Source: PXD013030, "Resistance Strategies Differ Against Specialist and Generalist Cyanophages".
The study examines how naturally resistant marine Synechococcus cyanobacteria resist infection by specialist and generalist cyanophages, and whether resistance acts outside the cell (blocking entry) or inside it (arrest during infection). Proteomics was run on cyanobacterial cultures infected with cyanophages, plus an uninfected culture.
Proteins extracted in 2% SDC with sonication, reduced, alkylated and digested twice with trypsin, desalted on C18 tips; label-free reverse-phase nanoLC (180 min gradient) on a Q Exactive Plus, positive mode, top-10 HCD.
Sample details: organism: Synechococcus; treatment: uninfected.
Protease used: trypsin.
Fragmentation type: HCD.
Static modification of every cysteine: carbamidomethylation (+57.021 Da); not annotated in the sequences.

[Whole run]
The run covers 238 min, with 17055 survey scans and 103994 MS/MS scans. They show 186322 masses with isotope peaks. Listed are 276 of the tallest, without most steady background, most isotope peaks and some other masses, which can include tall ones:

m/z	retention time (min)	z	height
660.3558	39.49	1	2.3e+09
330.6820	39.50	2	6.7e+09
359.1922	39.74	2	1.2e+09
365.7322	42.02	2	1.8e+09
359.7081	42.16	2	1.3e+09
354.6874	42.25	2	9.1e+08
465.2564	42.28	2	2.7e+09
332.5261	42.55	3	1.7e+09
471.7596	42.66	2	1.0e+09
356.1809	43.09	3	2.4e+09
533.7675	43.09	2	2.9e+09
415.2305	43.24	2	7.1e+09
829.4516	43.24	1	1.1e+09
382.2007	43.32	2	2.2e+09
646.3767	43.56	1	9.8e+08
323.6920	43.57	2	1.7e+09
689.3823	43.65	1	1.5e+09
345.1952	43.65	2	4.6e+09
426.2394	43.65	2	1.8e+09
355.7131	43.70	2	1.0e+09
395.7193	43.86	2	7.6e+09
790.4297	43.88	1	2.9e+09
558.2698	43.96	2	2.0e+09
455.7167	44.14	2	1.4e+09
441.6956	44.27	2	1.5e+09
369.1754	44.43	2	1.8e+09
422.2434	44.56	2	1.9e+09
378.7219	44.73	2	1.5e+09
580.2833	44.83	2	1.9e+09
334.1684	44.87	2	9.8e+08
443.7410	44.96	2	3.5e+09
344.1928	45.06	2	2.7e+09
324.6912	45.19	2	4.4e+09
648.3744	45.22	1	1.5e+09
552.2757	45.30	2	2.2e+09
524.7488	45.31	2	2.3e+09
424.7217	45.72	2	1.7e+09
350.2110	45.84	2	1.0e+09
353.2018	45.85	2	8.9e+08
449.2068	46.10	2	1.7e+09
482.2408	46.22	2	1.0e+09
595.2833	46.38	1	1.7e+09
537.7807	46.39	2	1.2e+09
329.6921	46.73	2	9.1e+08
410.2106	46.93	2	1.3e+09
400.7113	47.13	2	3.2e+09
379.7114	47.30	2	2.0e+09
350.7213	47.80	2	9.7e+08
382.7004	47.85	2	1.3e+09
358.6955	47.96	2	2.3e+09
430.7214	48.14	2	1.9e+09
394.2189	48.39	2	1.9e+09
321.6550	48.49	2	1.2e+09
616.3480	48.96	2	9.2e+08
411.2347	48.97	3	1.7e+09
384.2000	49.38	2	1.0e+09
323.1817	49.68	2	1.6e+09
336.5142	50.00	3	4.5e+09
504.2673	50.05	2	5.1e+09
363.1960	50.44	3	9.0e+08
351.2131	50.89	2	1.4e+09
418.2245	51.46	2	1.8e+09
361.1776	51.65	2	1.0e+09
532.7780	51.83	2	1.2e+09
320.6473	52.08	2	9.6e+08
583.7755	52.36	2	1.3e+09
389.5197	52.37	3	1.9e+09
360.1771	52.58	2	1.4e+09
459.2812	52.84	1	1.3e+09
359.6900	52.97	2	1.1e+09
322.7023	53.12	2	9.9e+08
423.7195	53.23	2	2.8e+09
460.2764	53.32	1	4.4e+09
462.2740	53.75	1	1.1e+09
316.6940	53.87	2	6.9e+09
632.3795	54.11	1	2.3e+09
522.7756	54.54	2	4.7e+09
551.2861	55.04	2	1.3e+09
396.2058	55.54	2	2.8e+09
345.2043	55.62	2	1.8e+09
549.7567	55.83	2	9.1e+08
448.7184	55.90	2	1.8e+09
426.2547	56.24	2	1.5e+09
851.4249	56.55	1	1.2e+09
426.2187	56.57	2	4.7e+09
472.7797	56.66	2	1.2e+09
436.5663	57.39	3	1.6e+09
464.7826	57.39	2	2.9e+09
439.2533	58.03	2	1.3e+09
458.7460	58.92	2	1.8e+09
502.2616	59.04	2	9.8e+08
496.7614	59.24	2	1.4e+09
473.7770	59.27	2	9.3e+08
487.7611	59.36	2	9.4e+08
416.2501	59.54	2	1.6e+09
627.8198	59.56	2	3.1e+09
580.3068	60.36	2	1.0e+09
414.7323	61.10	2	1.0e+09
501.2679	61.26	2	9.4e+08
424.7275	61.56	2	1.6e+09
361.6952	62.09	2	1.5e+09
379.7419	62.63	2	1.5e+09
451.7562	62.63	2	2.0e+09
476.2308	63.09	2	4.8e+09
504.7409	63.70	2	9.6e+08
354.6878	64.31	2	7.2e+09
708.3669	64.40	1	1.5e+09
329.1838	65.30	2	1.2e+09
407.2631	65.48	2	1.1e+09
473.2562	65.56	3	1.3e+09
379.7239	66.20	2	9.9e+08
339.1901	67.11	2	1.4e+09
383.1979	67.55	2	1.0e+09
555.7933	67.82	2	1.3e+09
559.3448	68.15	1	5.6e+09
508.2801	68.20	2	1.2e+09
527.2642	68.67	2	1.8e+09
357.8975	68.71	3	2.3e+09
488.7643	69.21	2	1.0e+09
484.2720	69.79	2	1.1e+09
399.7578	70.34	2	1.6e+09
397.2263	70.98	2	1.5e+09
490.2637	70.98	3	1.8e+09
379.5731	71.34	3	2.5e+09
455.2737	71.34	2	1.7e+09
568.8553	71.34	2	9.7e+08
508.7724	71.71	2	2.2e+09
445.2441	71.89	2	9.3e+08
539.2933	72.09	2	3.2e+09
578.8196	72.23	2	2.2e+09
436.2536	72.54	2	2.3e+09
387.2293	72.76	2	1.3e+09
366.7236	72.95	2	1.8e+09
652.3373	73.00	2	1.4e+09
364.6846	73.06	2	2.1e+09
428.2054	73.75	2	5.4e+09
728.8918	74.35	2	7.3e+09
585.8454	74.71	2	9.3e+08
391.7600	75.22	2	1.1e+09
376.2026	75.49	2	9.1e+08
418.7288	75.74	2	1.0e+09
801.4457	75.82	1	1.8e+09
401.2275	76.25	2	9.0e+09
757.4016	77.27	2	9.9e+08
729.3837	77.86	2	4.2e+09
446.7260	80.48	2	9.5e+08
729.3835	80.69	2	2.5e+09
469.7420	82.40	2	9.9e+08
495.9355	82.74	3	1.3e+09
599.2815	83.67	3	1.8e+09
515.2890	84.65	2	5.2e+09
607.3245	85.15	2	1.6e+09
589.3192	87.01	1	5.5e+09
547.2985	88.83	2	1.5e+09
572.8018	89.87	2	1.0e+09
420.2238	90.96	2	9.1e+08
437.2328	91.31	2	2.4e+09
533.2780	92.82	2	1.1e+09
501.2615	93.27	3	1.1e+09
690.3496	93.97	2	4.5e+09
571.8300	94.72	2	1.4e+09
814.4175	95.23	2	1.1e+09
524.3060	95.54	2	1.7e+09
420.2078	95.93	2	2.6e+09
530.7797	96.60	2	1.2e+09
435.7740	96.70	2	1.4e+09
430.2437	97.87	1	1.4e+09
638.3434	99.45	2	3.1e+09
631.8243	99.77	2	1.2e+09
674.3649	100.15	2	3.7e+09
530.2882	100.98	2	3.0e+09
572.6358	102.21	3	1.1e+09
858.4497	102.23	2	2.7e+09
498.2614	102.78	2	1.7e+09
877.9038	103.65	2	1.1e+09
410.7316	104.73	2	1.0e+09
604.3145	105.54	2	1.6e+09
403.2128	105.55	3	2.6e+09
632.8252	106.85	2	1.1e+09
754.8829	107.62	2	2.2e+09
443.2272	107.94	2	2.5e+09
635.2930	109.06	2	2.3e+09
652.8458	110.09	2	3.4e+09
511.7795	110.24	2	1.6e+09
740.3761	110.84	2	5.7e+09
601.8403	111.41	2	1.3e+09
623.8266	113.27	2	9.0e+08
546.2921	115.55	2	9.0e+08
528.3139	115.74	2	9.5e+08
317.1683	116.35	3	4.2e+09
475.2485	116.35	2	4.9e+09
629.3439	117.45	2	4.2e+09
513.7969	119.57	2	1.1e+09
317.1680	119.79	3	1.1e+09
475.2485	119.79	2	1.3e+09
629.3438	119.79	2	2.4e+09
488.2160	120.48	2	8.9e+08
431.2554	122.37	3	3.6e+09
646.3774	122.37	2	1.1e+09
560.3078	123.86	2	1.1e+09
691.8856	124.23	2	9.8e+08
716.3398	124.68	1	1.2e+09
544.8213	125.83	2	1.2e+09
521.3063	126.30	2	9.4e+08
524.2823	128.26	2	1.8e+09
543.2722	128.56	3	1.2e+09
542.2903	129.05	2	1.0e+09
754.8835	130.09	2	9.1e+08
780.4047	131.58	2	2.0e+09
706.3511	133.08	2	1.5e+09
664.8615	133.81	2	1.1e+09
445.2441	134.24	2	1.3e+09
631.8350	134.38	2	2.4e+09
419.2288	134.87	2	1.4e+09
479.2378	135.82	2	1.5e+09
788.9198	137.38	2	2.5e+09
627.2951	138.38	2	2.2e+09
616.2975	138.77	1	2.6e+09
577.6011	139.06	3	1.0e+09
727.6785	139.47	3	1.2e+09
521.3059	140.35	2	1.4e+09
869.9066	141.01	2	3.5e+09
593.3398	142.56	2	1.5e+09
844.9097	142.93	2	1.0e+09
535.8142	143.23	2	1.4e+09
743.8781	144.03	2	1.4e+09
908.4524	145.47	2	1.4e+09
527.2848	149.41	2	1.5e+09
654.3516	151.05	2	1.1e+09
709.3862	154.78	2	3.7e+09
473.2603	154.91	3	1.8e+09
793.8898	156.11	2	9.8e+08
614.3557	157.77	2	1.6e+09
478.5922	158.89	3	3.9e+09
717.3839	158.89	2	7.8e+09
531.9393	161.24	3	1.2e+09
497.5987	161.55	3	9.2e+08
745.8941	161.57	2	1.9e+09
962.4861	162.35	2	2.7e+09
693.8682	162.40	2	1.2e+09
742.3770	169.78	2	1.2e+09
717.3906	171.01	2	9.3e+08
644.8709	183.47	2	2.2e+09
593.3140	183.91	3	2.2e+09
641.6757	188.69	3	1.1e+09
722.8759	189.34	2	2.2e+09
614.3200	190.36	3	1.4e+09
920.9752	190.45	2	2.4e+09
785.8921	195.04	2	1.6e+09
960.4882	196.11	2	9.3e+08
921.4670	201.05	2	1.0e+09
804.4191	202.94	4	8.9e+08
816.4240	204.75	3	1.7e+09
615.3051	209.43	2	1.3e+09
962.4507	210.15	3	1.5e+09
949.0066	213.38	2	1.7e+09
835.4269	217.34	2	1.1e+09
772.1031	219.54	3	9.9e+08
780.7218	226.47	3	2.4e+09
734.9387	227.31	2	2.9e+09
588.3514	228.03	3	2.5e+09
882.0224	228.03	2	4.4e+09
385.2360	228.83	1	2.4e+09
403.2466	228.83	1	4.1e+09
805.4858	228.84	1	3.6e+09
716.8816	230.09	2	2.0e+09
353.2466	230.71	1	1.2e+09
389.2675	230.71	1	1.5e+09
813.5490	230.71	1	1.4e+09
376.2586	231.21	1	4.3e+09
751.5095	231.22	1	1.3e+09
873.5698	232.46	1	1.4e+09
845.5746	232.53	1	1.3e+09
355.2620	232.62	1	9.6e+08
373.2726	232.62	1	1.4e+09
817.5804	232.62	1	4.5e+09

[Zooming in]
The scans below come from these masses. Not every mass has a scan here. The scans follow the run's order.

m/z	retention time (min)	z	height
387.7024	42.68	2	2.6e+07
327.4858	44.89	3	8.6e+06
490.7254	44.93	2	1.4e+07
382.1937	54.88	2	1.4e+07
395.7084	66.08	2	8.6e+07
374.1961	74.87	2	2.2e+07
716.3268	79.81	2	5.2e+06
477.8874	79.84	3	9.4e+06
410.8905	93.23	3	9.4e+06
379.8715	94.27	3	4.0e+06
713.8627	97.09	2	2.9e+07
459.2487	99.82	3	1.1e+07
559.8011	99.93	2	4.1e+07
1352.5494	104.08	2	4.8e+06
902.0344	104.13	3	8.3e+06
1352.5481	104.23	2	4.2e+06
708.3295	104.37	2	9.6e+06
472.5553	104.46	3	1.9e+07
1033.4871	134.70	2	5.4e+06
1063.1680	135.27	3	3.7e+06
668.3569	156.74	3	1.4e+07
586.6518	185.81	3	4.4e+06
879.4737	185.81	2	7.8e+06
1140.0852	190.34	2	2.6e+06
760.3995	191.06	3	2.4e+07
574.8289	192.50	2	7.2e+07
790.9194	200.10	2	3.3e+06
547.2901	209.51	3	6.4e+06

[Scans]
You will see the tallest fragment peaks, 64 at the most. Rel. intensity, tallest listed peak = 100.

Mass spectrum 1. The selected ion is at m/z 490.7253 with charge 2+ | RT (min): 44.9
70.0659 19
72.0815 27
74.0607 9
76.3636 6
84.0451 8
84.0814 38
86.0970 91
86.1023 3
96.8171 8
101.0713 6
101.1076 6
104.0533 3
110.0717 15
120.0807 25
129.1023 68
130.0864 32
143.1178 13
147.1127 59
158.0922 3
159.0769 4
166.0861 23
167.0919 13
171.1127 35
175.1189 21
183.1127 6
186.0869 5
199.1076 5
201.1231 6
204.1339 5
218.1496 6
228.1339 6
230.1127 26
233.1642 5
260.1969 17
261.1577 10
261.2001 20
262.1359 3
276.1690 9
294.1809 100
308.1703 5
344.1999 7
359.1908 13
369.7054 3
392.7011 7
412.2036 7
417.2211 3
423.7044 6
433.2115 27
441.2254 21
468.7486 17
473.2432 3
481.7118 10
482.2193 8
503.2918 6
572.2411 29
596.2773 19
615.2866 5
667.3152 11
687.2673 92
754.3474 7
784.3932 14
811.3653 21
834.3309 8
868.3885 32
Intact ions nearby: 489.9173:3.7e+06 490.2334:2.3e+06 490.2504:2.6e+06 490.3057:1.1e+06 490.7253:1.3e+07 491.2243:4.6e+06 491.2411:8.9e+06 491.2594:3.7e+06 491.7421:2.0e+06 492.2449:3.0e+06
Possible identities:
* DNRGEDFK	very likely, 95%
Peak assignments: imm(E-H2O) at 84.0451 | imm(K-NH3) at 84.0814 | imm(K) at 101.1076 | imm(F) at 120.0807 | y1-H2O at 129.1023 | y1-NH3 at 130.0864 | y1 at 147.1127 | y2-H2O at 276.1690 | y2 at 294.1809 | y7++ at 433.2115 | b5 at 572.2411 | b6 at 687.2673 | b7 at 834.3309

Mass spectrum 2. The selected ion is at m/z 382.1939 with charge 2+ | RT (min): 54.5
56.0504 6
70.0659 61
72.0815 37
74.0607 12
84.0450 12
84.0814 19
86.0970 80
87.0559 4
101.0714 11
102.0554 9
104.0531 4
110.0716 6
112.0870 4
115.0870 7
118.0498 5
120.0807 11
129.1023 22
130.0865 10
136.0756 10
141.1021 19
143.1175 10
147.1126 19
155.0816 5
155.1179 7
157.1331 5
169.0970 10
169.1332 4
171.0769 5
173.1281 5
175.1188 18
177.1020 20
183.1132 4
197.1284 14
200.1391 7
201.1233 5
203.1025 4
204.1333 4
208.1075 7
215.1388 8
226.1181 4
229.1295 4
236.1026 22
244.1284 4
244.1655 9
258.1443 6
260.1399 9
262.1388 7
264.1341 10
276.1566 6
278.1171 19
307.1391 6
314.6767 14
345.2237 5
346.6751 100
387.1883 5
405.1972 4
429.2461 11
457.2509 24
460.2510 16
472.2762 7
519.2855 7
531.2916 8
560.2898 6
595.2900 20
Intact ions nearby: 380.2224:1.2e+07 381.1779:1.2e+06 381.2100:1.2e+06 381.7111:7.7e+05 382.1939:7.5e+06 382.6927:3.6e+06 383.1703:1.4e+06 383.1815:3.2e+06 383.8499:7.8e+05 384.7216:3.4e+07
Possible identities:
* APGFM[+15.9949]PK	near certain, 99%
Peak assignments: imm(P) at 70.0659 | imm(K-NH3) at 84.0814 | imm(M) at 104.0531 | imm(F) at 120.0807 | y1-H2O at 129.1023 | y1-NH3 at 130.0865 | a2 at 141.1021 | y1 at 147.1126 | b2 at 169.0970 | b3-H2O at 208.1075 | b3 at 226.1181 | y2 at 244.1655 | y6-CH4SO++ at 314.6767 | y6++ at 346.6751 | y5-CH4SO at 531.2916 | y5 at 595.2900

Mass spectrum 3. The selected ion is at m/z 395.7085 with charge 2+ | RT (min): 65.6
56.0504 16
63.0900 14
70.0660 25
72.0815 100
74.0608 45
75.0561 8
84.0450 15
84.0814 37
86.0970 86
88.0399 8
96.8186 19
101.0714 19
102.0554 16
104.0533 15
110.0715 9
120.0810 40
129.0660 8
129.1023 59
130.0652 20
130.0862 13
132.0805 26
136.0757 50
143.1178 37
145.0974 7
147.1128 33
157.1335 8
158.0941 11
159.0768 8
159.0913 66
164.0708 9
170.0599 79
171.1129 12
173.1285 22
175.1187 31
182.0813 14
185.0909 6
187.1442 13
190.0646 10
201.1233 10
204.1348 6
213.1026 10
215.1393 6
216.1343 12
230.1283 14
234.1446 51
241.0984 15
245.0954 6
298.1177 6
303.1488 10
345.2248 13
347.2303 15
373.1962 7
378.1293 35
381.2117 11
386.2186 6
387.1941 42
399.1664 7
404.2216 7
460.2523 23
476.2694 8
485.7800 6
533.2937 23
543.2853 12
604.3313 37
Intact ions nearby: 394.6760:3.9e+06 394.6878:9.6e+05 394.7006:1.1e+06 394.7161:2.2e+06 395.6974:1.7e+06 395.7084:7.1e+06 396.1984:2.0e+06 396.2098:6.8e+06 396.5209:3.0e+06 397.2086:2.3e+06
Possible identities:
* WAGELSK	near certain, 99%
Peak assignments: imm(E-H2O) at 84.0450 | imm(K-NH3) at 84.0814 | imm(L/I) at 86.0970 | imm(E) at 102.0554 | y1-H2O at 129.1023 | y1-NH3 at 130.0862 | y1 at 147.1128 | imm(W) at 159.0913 | y2-H2O at 216.1343 | a2 at 230.1283 | y2 at 234.1446 | y3 at 347.2303 | prec-NH3++ at 387.1941 | y4 at 476.2694 | y5 at 533.2937 | y6 at 604.3313

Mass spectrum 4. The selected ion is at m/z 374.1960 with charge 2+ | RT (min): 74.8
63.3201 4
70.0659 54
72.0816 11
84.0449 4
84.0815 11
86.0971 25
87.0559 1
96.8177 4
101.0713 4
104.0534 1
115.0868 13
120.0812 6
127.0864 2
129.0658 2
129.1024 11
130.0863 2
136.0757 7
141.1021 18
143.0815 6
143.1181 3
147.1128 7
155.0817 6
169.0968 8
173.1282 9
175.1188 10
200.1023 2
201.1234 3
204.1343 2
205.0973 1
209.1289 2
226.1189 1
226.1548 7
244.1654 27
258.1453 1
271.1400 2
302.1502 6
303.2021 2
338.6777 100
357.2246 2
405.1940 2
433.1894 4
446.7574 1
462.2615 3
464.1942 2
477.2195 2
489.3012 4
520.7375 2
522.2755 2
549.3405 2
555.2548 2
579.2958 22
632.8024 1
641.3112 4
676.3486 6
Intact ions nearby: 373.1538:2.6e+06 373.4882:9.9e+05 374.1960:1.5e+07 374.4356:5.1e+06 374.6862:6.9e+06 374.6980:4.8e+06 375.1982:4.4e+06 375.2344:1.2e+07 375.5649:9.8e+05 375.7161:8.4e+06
Compared with scan 2, this peptide measures about 16.00 Da lighter. Shared peaks include that scan's b2, b3, y1 and y2. Moved by the same mass, divided by the ion's charge: scan 2's y5 to 579.2958, y6++ to 338.6777.
Possible identities:
* APGFMPK	near certain, 99%
Peak assignments: imm(P) at 70.0659 | imm(K-NH3) at 84.0815 | imm(M) at 104.0534 | imm(F) at 120.0812 | internal-PG-CO at 127.0864 | y1-H2O at 129.1024 | y1-NH3 at 130.0863 | a2 at 141.1021 | y1 at 147.1128 | internal-PG at 155.0817 | b2 at 169.0968 | internal-GF at 205.0973 | b3 at 226.1189 | y2-H2O at 226.1548 | y2 at 244.1654 | internal-PGF at 302.1502 | y6++ at 338.6777 | internal-PGFM at 433.1894 | y4 at 522.2755 | y5 at 579.2958 | y6 at 676.3486

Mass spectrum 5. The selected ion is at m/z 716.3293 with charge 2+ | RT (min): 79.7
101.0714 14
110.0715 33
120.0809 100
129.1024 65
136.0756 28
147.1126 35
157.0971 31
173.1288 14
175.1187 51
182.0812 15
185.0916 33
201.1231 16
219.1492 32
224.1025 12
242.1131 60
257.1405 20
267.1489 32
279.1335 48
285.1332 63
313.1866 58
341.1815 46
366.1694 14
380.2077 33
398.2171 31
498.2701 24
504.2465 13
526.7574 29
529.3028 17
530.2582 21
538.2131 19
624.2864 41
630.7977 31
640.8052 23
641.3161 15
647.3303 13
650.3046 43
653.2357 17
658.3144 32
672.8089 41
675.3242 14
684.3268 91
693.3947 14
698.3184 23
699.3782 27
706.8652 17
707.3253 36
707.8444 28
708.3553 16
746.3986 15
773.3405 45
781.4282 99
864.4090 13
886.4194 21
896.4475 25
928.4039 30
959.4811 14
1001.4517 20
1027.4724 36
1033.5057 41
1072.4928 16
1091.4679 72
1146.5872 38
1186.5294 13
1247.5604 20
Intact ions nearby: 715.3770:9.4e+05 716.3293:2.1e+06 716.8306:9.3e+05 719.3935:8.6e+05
Possible identities:
* SPGVYFKDEM[+15.9949]DK	near certain, 99%
Peak assignments: imm(F) at 120.0809 | y1-H2O at 129.1024 | imm(Y) at 136.0756 | y1 at 147.1126 | a2 at 157.0971 | b2 at 185.0916 | b3-H2O at 224.1025 | b3 at 242.1131 | a4 at 313.1866 | b4 at 341.1815 | b5 at 504.2465 | y4 at 538.2131 | y10++ at 624.2864 | y11++ at 672.8089 | prec-CH4SO++ at 684.3268 | prec-H2O++ at 707.3253 | y7-CH4SO at 864.4090 | y7 at 928.4039 | y8-CH4SO at 1027.4724 | y8 at 1091.4679 | y10 at 1247.5604

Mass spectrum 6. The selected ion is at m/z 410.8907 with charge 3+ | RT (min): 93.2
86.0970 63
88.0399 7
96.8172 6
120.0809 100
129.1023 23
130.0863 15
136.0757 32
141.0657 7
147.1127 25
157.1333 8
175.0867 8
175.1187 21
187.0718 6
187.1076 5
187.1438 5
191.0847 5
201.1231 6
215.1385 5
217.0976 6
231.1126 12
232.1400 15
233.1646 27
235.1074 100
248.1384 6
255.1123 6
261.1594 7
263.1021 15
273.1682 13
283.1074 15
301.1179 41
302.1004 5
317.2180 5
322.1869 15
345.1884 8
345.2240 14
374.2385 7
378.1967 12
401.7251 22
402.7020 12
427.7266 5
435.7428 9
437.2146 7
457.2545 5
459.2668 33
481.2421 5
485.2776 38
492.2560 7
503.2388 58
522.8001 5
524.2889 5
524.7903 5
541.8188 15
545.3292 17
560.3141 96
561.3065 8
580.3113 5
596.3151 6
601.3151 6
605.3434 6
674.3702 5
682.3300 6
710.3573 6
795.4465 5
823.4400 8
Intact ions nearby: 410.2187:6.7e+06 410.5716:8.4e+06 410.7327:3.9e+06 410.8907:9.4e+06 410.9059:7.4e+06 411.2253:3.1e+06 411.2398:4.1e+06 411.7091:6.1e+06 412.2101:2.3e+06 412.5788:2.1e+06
Possible identities:
* ADLEKLEN[+0.9840]GIK	likely, 65%
Peak assignments: imm(L/I) at 86.0970 | imm(D) at 88.0399 | y1-H2O at 129.1023 | y1-NH3 at 130.0863 | y1 at 147.1127 | b2 at 187.0718 | y3 at 317.2180 | y8-H2O++ at 457.2545 | y9++ at 522.8001 | y10++ at 580.3113 | y6 at 674.3702

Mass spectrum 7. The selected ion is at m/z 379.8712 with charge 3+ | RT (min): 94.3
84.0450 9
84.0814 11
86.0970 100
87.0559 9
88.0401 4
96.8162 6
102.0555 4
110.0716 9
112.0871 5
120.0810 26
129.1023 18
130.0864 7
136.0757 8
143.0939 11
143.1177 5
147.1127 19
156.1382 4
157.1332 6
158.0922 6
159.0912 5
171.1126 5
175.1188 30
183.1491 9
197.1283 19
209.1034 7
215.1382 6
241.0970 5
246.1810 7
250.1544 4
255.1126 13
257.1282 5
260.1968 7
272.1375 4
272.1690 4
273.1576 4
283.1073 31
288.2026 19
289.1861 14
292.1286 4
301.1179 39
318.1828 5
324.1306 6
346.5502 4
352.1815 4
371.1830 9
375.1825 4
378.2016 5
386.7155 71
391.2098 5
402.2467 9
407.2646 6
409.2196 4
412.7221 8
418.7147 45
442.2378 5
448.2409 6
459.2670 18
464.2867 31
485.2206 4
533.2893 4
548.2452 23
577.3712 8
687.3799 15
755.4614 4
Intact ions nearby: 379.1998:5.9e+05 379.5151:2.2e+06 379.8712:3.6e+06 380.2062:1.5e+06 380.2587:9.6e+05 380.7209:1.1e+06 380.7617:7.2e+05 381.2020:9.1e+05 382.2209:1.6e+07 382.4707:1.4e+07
Possible identities:
* ELAHDLGNLR	near certain, 99%
Peak assignments: imm(E-H2O) at 84.0450 | imm(L/I) at 86.0970 | imm(N) at 87.0559 | imm(D) at 88.0401 | a1 at 102.0555 | imm(H) at 110.0716 | imm(R-NH3) at 112.0871 | y1-NH3 at 158.0922 | y1 at 175.1188 | a2 at 215.1382 | y2 at 288.2026 | internal-AHD at 324.1306 | y3 at 402.2467 | y7++ at 412.7221 | y4-NH3 at 442.2378 | y8++ at 448.2409 | y4 at 459.2670 | b5-H2O at 548.2452 | y6 at 687.3799

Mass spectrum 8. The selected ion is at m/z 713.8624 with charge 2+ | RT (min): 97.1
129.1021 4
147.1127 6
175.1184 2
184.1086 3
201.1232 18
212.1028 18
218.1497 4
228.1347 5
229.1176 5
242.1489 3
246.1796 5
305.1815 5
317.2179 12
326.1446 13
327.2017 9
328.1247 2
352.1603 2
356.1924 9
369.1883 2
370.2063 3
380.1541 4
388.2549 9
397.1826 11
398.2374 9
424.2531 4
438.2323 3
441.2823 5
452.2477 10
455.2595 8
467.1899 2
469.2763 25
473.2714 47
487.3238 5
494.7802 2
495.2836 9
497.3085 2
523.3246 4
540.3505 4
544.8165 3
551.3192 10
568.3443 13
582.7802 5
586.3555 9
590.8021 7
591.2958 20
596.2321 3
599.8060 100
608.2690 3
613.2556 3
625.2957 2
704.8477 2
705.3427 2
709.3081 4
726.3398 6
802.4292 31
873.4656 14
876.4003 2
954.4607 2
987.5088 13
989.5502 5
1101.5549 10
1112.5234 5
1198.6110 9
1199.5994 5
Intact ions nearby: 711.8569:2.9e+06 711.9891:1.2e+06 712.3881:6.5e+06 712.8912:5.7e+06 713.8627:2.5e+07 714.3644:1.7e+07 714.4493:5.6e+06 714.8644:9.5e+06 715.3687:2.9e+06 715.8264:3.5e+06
Possible identities:
* DLPNNASEIPASAK	near certain, 99%
Peak assignments: y1-H2O at 129.1021 | y1 at 147.1127 | internal-PN-CO at 184.1086 | a2 at 201.1232 | internal-PN at 212.1028 | y2 at 218.1497 | b2 at 229.1176 | y3 at 305.1815 | internal-PNN at 326.1446 | internal-PNNA at 397.1826 | y5-H2O at 455.2595 | y5 at 473.2714 | y6-H2O at 568.3443 | y6 at 586.3555 | y12-H2O++ at 590.8021 | y12-NH3++ at 591.2958 | y12++ at 599.8060 | b6-NH3 at 608.2690 | internal-PNNASE at 613.2556 | b6 at 625.2957 | prec-NH3++ at 705.3427 | y8 at 802.4292 | y9 at 873.4656 | b9 at 954.4607 | y10 at 987.5088 | y11 at 1101.5549 | y12 at 1198.6110

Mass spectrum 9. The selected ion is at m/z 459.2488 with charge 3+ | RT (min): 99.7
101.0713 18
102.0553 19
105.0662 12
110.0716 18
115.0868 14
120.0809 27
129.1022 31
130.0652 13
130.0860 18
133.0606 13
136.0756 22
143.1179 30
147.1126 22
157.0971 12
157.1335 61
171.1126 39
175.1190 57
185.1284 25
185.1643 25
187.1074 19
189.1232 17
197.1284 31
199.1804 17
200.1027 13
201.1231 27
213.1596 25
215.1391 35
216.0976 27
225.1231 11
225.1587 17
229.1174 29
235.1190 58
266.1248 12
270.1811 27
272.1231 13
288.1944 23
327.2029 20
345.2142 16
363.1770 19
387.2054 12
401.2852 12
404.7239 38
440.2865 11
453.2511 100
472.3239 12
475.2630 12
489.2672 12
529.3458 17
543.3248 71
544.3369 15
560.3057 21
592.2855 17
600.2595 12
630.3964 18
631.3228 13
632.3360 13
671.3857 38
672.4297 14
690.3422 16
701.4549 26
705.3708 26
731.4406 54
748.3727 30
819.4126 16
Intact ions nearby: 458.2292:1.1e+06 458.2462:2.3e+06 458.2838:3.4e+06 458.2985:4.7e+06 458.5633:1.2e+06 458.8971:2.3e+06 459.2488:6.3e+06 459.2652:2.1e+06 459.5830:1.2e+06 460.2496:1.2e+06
Possible identities:
* ELLDPHQPSALR	very likely, 90%
Peak assignments: imm(Q) at 101.0713 | a1 at 102.0553 | imm(H) at 110.0716 | y1 at 175.1190 | a2 at 215.1391 | b2-H2O at 225.1231 | internal-PHQ at 363.1770 | y7++ at 404.7239 | y8++ at 453.2511 | y5 at 543.3248 | y6 at 671.3857

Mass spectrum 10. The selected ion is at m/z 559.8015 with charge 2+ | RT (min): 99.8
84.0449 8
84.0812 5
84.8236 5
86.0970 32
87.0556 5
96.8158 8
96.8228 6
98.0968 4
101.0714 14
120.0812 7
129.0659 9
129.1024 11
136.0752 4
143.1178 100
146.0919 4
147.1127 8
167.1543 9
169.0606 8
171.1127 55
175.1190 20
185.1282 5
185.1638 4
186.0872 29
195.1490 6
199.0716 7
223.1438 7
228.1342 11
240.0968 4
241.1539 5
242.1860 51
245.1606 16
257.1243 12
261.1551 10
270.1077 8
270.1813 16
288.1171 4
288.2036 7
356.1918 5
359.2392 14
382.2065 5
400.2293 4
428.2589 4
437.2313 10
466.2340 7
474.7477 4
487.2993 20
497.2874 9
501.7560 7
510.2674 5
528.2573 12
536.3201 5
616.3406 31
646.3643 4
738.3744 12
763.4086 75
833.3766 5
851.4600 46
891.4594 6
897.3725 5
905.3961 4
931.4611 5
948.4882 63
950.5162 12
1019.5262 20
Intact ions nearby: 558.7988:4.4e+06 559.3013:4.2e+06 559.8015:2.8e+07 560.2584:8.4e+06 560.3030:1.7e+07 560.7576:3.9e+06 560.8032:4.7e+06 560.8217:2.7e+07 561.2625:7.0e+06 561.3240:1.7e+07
Possible identities:
* VAGQFEQALR	near certain, 99%
Peak assignments: imm(E-H2O) at 84.0449 | imm(L/I) at 86.0970 | imm(Q) at 101.0714 | imm(F) at 120.0812 | internal-AG at 129.0659 | a2 at 143.1178 | b2 at 171.1127 | y1 at 175.1190 | internal-AL at 185.1282 | internal-GQ at 186.0872 | b3 at 228.1342 | internal-AGQ at 257.1243 | y2 at 288.2036 | b4 at 356.1918 | y3 at 359.2392 | y6++ at 382.2065 | y7-H2O++ at 437.2313 | y8-NH3++ at 466.2340 | y8++ at 474.7477 | y4 at 487.2993 | y9-NH3++ at 501.7560 | y9++ at 510.2674 | y5 at 616.3406 | y6 at 763.4086 | y7 at 891.4594 | y8-NH3 at 931.4611 | y8 at 948.4882 | y9 at 1019.5262

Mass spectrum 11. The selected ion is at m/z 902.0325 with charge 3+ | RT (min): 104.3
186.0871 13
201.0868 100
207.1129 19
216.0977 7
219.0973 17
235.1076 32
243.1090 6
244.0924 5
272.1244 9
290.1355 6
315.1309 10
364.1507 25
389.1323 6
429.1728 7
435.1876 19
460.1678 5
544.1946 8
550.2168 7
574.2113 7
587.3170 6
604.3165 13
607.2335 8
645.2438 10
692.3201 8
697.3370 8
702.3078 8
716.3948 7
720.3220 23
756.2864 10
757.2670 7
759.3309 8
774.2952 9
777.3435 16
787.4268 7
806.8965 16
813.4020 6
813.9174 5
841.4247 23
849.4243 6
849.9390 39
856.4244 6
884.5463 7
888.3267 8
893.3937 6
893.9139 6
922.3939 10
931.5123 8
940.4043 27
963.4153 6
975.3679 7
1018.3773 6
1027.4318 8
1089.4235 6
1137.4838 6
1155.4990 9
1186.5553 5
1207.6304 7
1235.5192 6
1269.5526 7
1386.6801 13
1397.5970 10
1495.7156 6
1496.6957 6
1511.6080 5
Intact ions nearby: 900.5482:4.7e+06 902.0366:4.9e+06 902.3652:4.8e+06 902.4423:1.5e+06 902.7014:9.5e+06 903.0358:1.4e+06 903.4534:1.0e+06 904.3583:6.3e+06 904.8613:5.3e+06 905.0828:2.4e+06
Possible identities:
* YAEAN[+0.9840]GLGYSQNQNSDQTDGDANAEA	near certain, 98%
Peak assignments: internal-AN at 186.0871 | y2-H2O at 201.0868 | a2 at 207.1129 | internal-SQ at 216.0977 | y2 at 219.0973 | b2 at 235.1076 | internal-QN at 243.1090 | internal-DQ at 244.0924 | y3-H2O at 272.1244 | y3 at 290.1355 | internal-NAE at 315.1309 | b3 at 364.1507 | internal-TDGD at 389.1323 | b4 at 435.1876 | internal-DQTD at 460.1678 | b5 at 550.2168 | b6 at 607.2335 | b7-H2O at 702.3078 | b7 at 720.3220 | b8-H2O at 759.3309 | b8 at 777.3435 | b9-H2O at 922.3939 | b9 at 940.4043 | b10 at 1027.4318 | b11-H2O at 1137.4838 | b11 at 1155.4990 | b12 at 1269.5526 | b13 at 1397.5970

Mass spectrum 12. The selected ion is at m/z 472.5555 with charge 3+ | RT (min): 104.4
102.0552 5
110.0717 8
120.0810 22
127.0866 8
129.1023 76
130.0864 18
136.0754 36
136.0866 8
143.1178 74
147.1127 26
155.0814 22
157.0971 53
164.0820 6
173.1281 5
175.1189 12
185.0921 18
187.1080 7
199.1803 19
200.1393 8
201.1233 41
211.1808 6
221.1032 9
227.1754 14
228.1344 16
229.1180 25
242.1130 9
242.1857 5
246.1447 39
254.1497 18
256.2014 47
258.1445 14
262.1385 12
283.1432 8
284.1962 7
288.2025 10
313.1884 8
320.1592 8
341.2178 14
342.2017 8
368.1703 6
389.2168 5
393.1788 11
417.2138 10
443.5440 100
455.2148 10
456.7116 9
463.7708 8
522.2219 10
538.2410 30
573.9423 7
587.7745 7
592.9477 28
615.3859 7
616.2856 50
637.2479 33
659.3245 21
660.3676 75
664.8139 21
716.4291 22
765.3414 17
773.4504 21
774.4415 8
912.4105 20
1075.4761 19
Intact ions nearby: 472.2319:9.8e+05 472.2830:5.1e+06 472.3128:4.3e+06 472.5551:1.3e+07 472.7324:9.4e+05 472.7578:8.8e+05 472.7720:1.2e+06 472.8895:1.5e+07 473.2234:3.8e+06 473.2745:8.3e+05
Relative to scan 5, this peptide measures about 16.00 Da lighter. The peaks in common include scan 5's b2, b3 and y1. Moved by the same mass, divided by the ion's charge: scan 5's y4 to 522.2219, y7 to 912.4105, y8 to 1075.4761, y10++ to 616.2856, y11++ to 664.8139.
Possible identities:
* SPGVYFKDEMDK	near certain, 99%
Peak assignments: imm(E) at 102.0552 | imm(F) at 120.0810 | y1-H2O at 129.1023 | y1-NH3 at 130.0864 | imm(Y) at 136.0754 | y1 at 147.1127 | a2 at 157.0971 | b2 at 185.0921 | b3 at 242.1130 | internal-PGV at 254.1497 | y2 at 262.1385 | internal-GVY at 320.1592 | y3 at 393.1788 | internal-PGVY at 417.2138 | y11+++ at 443.5440 | y7++ at 456.7116 | y4 at 522.2219 | y8++ at 538.2410 | y9++ at 587.7745 | y10++ at 616.2856 | y5 at 637.2479 | y11++ at 664.8139 | y6 at 765.3414 | y7 at 912.4105 | y8 at 1075.4761

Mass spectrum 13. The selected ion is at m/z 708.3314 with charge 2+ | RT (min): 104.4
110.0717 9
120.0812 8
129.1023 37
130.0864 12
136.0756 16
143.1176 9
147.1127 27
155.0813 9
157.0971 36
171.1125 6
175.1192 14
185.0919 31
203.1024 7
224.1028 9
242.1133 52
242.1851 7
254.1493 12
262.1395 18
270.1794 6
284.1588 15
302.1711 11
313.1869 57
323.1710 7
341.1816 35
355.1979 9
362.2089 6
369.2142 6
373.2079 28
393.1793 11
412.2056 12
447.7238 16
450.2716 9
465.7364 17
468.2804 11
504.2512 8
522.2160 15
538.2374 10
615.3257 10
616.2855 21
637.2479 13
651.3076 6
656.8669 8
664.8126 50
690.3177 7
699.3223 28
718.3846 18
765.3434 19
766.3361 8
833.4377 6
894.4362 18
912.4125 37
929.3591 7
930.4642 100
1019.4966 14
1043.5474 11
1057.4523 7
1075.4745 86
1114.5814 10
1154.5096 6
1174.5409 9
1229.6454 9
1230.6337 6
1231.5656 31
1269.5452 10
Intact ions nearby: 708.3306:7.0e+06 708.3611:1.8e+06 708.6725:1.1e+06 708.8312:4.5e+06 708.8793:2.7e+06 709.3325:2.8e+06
The same neutral mass as scan 12, at another charge and at about the same time. The peaks in common include that scan's y3, y5, y6, y7, y8, y8++, y10++ and y11++.
Possible identities:
* SPGVYFKDEMDK	near certain, 99%
Peak assignments: imm(F) at 120.0812 | y1-H2O at 129.1023 | y1-NH3 at 130.0864 | imm(Y) at 136.0756 | y1 at 147.1127 | internal-PG at 155.0813 | a2 at 157.0971 | b2 at 185.0919 | b3-H2O at 224.1028 | b3 at 242.1133 | internal-PGV at 254.1493 | y2 at 262.1395 | a4 at 313.1869 | b4-H2O at 323.1710 | b4 at 341.1816 | y3 at 393.1793 | b8++ at 447.7238 | y8++ at 538.2374 | y10++ at 616.2855 | y5 at 637.2479 | b6 at 651.3076 | y11++ at 664.8126 | prec-H2O++ at 699.3223 | y6 at 765.3434 | b8 at 894.4362 | y7 at 912.4125 | y8 at 1075.4745 | b10 at 1154.5096 | y9 at 1174.5409 | y10 at 1231.5656 | b11 at 1269.5452

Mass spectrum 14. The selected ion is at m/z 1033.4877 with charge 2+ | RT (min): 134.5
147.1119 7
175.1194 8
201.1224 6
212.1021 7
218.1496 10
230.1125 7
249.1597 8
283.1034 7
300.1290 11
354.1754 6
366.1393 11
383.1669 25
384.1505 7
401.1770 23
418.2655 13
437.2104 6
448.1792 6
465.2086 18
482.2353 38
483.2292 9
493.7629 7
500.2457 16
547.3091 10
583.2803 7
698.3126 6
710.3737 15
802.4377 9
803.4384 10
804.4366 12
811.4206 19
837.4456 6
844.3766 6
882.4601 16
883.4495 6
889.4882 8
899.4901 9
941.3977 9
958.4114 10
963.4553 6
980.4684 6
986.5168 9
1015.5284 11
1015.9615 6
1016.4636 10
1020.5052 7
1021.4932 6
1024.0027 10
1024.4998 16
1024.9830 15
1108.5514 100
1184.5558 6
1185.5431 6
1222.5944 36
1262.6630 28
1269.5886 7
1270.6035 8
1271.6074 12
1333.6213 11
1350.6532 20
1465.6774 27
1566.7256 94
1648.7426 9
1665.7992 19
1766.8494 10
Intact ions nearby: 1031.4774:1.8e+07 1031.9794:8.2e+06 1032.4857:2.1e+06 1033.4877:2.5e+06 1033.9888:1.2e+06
Possible identities:
* GNQTVTDQNPEATYESLAK	near certain, 99%
Peak assignments: y1 at 147.1119 | y2-NH3 at 201.1224 | internal-NP at 212.1021 | y2 at 218.1496 | internal-QT at 230.1125 | b3-NH3 at 283.1034 | b3 at 300.1290 | b4-H2O at 383.1669 | b4-NH3 at 384.1505 | b4 at 401.1770 | y4 at 418.2655 | b5-H2O at 482.2353 | b5 at 500.2457 | y5 at 547.3091 | b6-H2O at 583.2803 | b7-H2O at 698.3126 | y6 at 710.3737 | y7 at 811.4206 | b8 at 844.3766 | y8 at 882.4601 | b9-NH3 at 941.3977 | b9 at 958.4114 | prec-NH3++ at 1024.9830 | y10 at 1108.5514 | y11 at 1222.5944 | y12-NH3 at 1333.6213 | y12 at 1350.6532 | y13 at 1465.6774 | y14 at 1566.7256 | y15 at 1665.7992 | y16 at 1766.8494

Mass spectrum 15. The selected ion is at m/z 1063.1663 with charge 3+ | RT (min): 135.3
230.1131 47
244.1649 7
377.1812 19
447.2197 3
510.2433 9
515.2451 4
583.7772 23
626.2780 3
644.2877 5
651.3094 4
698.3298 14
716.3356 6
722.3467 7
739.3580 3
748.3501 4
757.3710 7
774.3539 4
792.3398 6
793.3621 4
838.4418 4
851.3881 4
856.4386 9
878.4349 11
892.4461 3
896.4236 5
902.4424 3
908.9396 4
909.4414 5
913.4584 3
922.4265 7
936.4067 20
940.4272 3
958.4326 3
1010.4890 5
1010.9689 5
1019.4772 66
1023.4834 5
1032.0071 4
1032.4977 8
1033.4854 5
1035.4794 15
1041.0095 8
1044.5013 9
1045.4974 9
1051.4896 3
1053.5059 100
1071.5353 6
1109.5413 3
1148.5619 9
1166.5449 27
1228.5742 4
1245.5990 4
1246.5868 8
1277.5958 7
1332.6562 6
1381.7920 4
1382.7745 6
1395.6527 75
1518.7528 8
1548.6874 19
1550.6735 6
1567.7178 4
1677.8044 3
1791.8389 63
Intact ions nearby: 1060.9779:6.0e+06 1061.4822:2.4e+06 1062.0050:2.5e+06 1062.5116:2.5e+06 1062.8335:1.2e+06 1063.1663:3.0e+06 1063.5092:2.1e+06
Possible identities:
* GASLEAEWNQTLATYRTQ[+0.9840]FPAEAAEFER	toss-up, 60%
* GASLEAEWNQ[+0.9840]TLATYRTQFPAEAAEFER	long shot, 10%
* GASLEAEWN[+0.9840]QTLATYRTQFPAEAAEFER	long shot, 10%
* GASLEAEWNQTLATYRTQFPAEAAEFER picked at isotope +1	long shot, 10%
Either deamidation, or the instrument picked a heavier isotope.
Peak assignments (top candidate): y9++ at 510.2433 | y10++ at 583.7772 | y5 at 651.3094 | y6 at 722.3467 | y7 at 851.3881 | y8 at 922.4265 | b9 at 958.4326 | y9 at 1019.4772 | y10 at 1166.5449

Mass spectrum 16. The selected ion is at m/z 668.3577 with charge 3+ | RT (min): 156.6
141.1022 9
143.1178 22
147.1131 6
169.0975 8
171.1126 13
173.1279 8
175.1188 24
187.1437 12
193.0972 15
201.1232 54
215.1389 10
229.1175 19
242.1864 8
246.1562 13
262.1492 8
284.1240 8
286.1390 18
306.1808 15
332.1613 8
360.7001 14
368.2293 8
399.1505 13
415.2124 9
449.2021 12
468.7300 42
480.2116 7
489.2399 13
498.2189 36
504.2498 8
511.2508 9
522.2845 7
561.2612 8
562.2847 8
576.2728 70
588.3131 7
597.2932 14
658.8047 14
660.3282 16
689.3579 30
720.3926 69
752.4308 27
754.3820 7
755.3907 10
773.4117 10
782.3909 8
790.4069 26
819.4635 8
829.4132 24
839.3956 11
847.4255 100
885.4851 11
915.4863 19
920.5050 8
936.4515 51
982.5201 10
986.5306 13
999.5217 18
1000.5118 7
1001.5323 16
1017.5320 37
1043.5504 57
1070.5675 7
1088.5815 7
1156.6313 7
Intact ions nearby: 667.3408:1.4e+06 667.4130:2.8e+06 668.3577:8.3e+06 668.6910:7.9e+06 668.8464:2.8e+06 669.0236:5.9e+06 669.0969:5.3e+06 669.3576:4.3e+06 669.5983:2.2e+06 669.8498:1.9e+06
Possible identities:
* KLPADLNYAGIGTLSNEAR	near certain, 99%
Peak assignments: internal-PA-CO at 141.1022 | internal-GI-CO at 143.1178 | internal-PA at 169.0975 | internal-GI at 171.1126 | internal-LS-CO at 173.1279 | y1 at 175.1188 | internal-TL-CO at 187.1437 | internal-LS at 201.1232 | internal-TL at 215.1389 | b2 at 242.1864 | y2 at 246.1562 | internal-PAD at 284.1240 | y8-H2O++ at 415.2124 | y4 at 489.2399 | internal-PADLN at 511.2508 | b10++ at 522.2845 | y5 at 576.2728 | y6 at 689.3579 | b7 at 752.4308 | y7 at 790.4069 | y8-H2O at 829.4132 | y8 at 847.4255 | b8 at 915.4863 | b9 at 986.5306 | y10-H2O at 999.5217 | y10-NH3 at 1000.5118 | y10 at 1017.5320 | b10 at 1043.5504 | y11-H2O at 1070.5675 | b11 at 1156.6313
Apparently also in the isolation window: DLGIEQVKPETPTQDTTVPAYLEK, charge 4, m/z 668.85; its peaks: y1 at 147.1131 | b2 at 229.1175 | b3 at 286.1390 | y6 at 720.3926 | b7 at 755.3907 | y7 at 819.4635 | y8 at 920.5050

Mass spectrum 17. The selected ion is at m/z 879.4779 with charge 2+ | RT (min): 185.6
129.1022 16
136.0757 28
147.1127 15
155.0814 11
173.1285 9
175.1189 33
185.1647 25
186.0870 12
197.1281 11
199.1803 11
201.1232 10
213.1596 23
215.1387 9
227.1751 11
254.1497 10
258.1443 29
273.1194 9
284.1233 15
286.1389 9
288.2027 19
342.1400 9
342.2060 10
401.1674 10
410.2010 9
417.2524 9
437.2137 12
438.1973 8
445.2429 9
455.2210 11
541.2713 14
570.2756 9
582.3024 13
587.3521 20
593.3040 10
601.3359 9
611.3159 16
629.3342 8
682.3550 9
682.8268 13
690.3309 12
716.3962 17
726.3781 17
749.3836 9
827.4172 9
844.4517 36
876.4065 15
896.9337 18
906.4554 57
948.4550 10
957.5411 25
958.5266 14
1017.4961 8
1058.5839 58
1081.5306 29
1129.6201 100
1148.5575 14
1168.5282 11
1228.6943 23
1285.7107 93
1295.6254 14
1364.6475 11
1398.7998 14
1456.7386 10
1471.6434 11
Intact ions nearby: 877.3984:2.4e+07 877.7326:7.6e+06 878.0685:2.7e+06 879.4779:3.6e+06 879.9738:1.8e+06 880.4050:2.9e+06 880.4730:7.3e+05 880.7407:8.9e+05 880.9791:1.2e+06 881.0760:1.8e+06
Possible identities:
* GGASSLGVATLQEGLELR	very likely, 90%
Peak assignments: internal-SL-CO at 173.1285 | y1 at 175.1189 | b3 at 186.0870 | internal-TL-H2O at 197.1281 | internal-SL at 201.1232 | internal-TL at 215.1387 | internal-SLG at 258.1443 | b4 at 273.1194 | y2 at 288.2027 | b5-H2O at 342.1400 | b6-H2O at 455.2210 | y5 at 587.3521 | b8-H2O at 611.3159 | b9-H2O at 682.3550 | y6 at 716.3962 | y7-NH3 at 827.4172 | y7 at 844.4517 | y8 at 957.5411 | y9 at 1058.5839 | y10 at 1129.6201 | y11 at 1228.6943 | y12 at 1285.7107 | y13 at 1398.7998

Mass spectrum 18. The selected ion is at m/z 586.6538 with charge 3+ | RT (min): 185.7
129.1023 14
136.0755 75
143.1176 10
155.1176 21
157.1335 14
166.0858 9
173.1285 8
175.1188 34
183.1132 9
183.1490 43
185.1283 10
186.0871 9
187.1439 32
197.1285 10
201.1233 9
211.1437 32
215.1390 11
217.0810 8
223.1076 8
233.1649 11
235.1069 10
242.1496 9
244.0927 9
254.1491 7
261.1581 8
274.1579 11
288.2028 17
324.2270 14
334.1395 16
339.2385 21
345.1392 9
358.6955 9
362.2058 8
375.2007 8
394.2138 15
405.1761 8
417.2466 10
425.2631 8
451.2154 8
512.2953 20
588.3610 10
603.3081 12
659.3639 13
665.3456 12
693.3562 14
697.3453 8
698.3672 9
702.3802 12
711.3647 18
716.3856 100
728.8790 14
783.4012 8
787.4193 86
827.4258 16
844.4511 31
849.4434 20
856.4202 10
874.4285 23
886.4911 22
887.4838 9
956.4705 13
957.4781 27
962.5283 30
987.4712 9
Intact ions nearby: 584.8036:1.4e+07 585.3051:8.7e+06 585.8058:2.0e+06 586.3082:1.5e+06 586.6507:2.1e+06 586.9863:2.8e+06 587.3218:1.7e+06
Same neutral mass as scan 17, in a different charge state and at about the same time. Recurring here: scan 17's b3, y1, y2 and y7.
Possible identities:
* GGASSLGVATLQEGLELR	very likely, 90%
Peak assignments: y1 at 175.1188 | b3 at 186.0871 | y2 at 288.2028 | y3 at 417.2466 | b10-H2O at 783.4012 | y7-NH3 at 827.4258 | y7 at 844.4511

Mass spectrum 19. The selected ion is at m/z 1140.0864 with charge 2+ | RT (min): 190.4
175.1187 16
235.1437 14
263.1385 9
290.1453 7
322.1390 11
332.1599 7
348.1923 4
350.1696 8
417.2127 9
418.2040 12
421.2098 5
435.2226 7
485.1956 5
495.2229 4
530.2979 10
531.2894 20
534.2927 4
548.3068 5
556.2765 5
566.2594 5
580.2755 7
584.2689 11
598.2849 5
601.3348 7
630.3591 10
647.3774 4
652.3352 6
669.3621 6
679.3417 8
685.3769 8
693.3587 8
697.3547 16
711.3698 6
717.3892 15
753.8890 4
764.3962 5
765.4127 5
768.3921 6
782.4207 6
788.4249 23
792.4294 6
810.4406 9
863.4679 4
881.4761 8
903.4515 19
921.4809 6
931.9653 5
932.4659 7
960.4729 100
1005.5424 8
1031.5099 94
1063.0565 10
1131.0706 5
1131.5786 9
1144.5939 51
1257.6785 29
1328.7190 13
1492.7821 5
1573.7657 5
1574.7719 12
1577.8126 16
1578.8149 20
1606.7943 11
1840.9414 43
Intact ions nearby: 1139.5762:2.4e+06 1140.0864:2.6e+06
Possible identities:
* GPN[+0.9840]GLSLDKLQNDIQPWQVR	long shot, 30%
* RHSTPSFRGVAPPPQAM[+15.9949]ASLR	long shot, 15%
Another sequence also explains some of the peaks.
Peak assignments (top candidate): y1 at 175.1187 | y5 at 685.3769 | y17++ at 1005.5424 | y18++ at 1063.0565 | prec-H2O++ at 1131.0706 | prec-NH3++ at 1131.5786

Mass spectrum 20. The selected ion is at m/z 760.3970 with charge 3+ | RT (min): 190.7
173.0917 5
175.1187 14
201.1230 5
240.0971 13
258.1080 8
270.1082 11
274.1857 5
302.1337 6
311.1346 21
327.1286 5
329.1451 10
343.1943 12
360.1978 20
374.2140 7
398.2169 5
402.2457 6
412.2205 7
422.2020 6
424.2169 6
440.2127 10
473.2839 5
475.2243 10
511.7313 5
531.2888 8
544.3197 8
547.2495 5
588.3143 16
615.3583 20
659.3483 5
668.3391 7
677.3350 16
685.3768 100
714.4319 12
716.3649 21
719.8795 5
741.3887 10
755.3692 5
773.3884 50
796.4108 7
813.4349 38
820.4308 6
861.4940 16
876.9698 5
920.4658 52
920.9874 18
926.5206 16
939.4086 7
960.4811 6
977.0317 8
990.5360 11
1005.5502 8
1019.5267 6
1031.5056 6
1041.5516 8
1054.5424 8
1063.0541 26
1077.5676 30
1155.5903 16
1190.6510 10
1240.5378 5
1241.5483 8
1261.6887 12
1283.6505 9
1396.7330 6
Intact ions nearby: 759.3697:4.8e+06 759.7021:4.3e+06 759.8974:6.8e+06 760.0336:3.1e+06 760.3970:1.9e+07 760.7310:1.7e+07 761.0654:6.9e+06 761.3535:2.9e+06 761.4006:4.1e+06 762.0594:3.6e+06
Possible identities:
* GPN[+0.9840]GLSLDKLQNDIQPWQVR	near certain, 99%
Peak assignments: y1 at 175.1187 | internal-LS at 201.1230 | b3 at 270.1082 | y2 at 274.1857 | b4 at 327.1286 | y5++ at 343.1943 | y3 at 402.2457 | a5 at 412.2205 | b5-H2O at 422.2020 | b5 at 440.2127 | b13++ at 677.3350 | y5 at 685.3768 | y19+++ at 741.3887 | y6-NH3 at 796.4108 | y6 at 813.4349 | y13++ at 820.4308 | y14++ at 876.9698 | y7 at 926.5206 | y16++ at 977.0317 | y17++ at 1005.5502 | y8 at 1041.5516 | y18-NH3++ at 1054.5424 | y18++ at 1063.0541 | y9 at 1155.5903 | y10 at 1283.6505 | y11 at 1396.7330

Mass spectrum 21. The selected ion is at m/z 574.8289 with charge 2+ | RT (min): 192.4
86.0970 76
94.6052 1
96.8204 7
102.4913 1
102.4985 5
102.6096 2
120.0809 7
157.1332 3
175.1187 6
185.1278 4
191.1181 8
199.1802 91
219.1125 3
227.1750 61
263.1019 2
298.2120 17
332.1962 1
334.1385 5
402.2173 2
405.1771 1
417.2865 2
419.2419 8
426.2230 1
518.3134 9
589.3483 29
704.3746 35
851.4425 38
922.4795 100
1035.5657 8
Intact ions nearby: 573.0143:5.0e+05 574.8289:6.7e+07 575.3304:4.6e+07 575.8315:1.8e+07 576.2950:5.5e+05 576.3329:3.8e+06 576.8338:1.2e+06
Possible identities:
* LLAFDAVMLR	near certain, 99%
Peak assignments: imm(L/I) at 86.0970 | imm(F) at 120.0809 | internal-LA-CO at 157.1332 | y1 at 175.1187 | internal-LA at 185.1278 | internal-AF-CO at 191.1181 | a2 at 199.1802 | internal-AF at 219.1125 | b2 at 227.1750 | internal-FD at 263.1019 | b3 at 298.2120 | internal-LAF at 332.1962 | internal-AFD at 334.1385 | y3-NH3 at 402.2173 | internal-AFDA at 405.1771 | y3 at 419.2419 | y7++ at 426.2230 | y4 at 518.3134 | y5 at 589.3483 | y6 at 704.3746 | y7 at 851.4425 | y8 at 922.4795 | y9 at 1035.5657

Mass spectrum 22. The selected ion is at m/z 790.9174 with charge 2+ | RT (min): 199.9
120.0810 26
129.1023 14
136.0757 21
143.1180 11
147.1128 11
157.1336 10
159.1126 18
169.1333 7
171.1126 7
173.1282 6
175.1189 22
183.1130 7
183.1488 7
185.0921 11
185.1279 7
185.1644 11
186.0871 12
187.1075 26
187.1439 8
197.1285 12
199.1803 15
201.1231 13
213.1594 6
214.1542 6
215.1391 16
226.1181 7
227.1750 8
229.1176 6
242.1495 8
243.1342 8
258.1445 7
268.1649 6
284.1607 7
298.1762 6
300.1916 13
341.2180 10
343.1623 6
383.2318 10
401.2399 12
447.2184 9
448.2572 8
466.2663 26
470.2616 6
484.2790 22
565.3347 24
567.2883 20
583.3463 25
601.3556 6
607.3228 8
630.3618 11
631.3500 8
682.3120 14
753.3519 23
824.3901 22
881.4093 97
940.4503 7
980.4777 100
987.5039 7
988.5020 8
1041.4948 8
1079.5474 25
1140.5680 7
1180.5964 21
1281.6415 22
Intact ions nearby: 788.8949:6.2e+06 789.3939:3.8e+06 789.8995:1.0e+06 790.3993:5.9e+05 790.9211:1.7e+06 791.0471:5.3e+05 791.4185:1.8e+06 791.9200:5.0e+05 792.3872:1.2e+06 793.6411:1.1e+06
Possible identities:
* SVITTVVGAADSASRF	near certain, 99%
Peak assignments: imm(F) at 120.0810 | a2 at 159.1126 | internal-TV-CO at 173.1282 | internal-TV-H2O at 183.1130 | internal-VI-CO at 185.1644 | b2 at 187.1075 | internal-IT-CO at 187.1439 | internal-IT-H2O at 197.1285 | internal-TV at 201.1231 | internal-VI at 213.1594 | internal-IT at 215.1391 | b3 at 300.1916 | b4-H2O at 383.2318 | b4 at 401.2399 | b5-H2O at 484.2790 | y5 at 567.2883 | b6-H2O at 583.3463 | b6 at 601.3556 | y6 at 682.3120 | y7 at 753.3519 | y8 at 824.3901 | y9 at 881.4093 | y10 at 980.4777 | y11 at 1079.5474 | y12 at 1180.5964 | y13 at 1281.6415

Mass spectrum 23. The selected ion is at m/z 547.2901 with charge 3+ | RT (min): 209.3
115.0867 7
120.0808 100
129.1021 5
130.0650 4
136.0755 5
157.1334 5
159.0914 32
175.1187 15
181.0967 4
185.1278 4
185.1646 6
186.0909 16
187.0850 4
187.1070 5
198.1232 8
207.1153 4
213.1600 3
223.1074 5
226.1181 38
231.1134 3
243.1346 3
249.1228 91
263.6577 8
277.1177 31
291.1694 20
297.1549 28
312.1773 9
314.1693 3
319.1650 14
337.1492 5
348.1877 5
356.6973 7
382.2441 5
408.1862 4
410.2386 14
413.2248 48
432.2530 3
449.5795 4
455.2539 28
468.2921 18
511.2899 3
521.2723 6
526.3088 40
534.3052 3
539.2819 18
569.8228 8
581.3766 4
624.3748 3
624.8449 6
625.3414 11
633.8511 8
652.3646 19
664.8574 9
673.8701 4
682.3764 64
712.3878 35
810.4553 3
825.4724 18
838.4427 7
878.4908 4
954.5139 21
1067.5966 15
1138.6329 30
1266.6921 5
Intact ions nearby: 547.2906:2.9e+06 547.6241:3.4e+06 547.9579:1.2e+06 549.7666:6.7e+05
Possible identities:
* FEPQALELWITHR	near certain, 99%
Peak assignments: imm(F) at 120.0808 | internal-AL-CO at 157.1334 | imm(W) at 159.0914 | y1 at 175.1187 | internal-AL at 185.1278 | internal-PQ-CO at 198.1232 | y3++ at 207.1153 | internal-PQ at 226.1181 | internal-LE at 243.1346 | a2 at 249.1228 | y4++ at 263.6577 | b2 at 277.1177 | internal-PQA at 297.1549 | y2 at 312.1773 | internal-ALE at 314.1693 | y5-NH3++ at 348.1877 | y5++ at 356.6973 | internal-PQAL at 410.2386 | y3 at 413.2248 | y11+++ at 455.2539 | y4 at 526.3088 | y8++ at 534.3052 | internal-PQALE at 539.2819 | y9++ at 569.8228 | y10-H2O++ at 624.8449 | y10-NH3++ at 625.3414 | y10++ at 633.8511 | internal-PQALEL at 652.3646 | y11++ at 682.3764 | y5 at 712.3878 | y6 at 825.4724 | y7 at 954.5139 | y8 at 1067.5966 | y9 at 1138.6329 | y10 at 1266.6921

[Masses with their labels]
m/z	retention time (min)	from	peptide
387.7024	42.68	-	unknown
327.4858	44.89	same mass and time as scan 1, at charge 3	DNRGEDFK
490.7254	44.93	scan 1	DNRGEDFK
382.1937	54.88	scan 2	APGFM[+15.9949]PK
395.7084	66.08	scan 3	WAGELSK
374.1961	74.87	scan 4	APGFMPK
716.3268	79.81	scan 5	SPGVYFKDEM[+15.9949]DK
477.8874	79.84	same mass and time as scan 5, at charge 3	SPGVYFKDEM[+15.9949]DK
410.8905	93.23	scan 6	ADLEKLEN[+0.9840]GIK (uncertain)
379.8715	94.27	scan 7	ELAHDLGNLR
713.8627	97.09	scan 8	DLPNNASEIPASAK
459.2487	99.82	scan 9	ELLDPHQPSALR
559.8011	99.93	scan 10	VAGQFEQALR
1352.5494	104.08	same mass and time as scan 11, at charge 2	YAEAN[+0.9840]GLGYSQNQNSDQTDGDANAEA
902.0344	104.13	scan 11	YAEAN[+0.9840]GLGYSQNQNSDQTDGDANAEA
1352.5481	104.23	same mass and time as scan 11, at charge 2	YAEAN[+0.9840]GLGYSQNQNSDQTDGDANAEA
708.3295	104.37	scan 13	SPGVYFKDEMDK
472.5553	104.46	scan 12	SPGVYFKDEMDK
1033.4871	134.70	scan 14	GNQTVTDQNPEATYESLAK
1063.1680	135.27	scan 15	GASLEAEWNQTLATYRTQ[+0.9840]FPAEAAEFER (uncertain)
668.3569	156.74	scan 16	KLPADLNYAGIGTLSNEAR
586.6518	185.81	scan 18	GGASSLGVATLQEGLELR
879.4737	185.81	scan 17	GGASSLGVATLQEGLELR
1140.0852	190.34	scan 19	GPN[+0.9840]GLSLDKLQNDIQPWQVR (only a guess)
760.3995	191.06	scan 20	GPN[+0.9840]GLSLDKLQNDIQPWQVR
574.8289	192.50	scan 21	LLAFDAVMLR
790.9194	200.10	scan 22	SVITTVVGAADSASRF
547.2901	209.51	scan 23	FEPQALELWITHR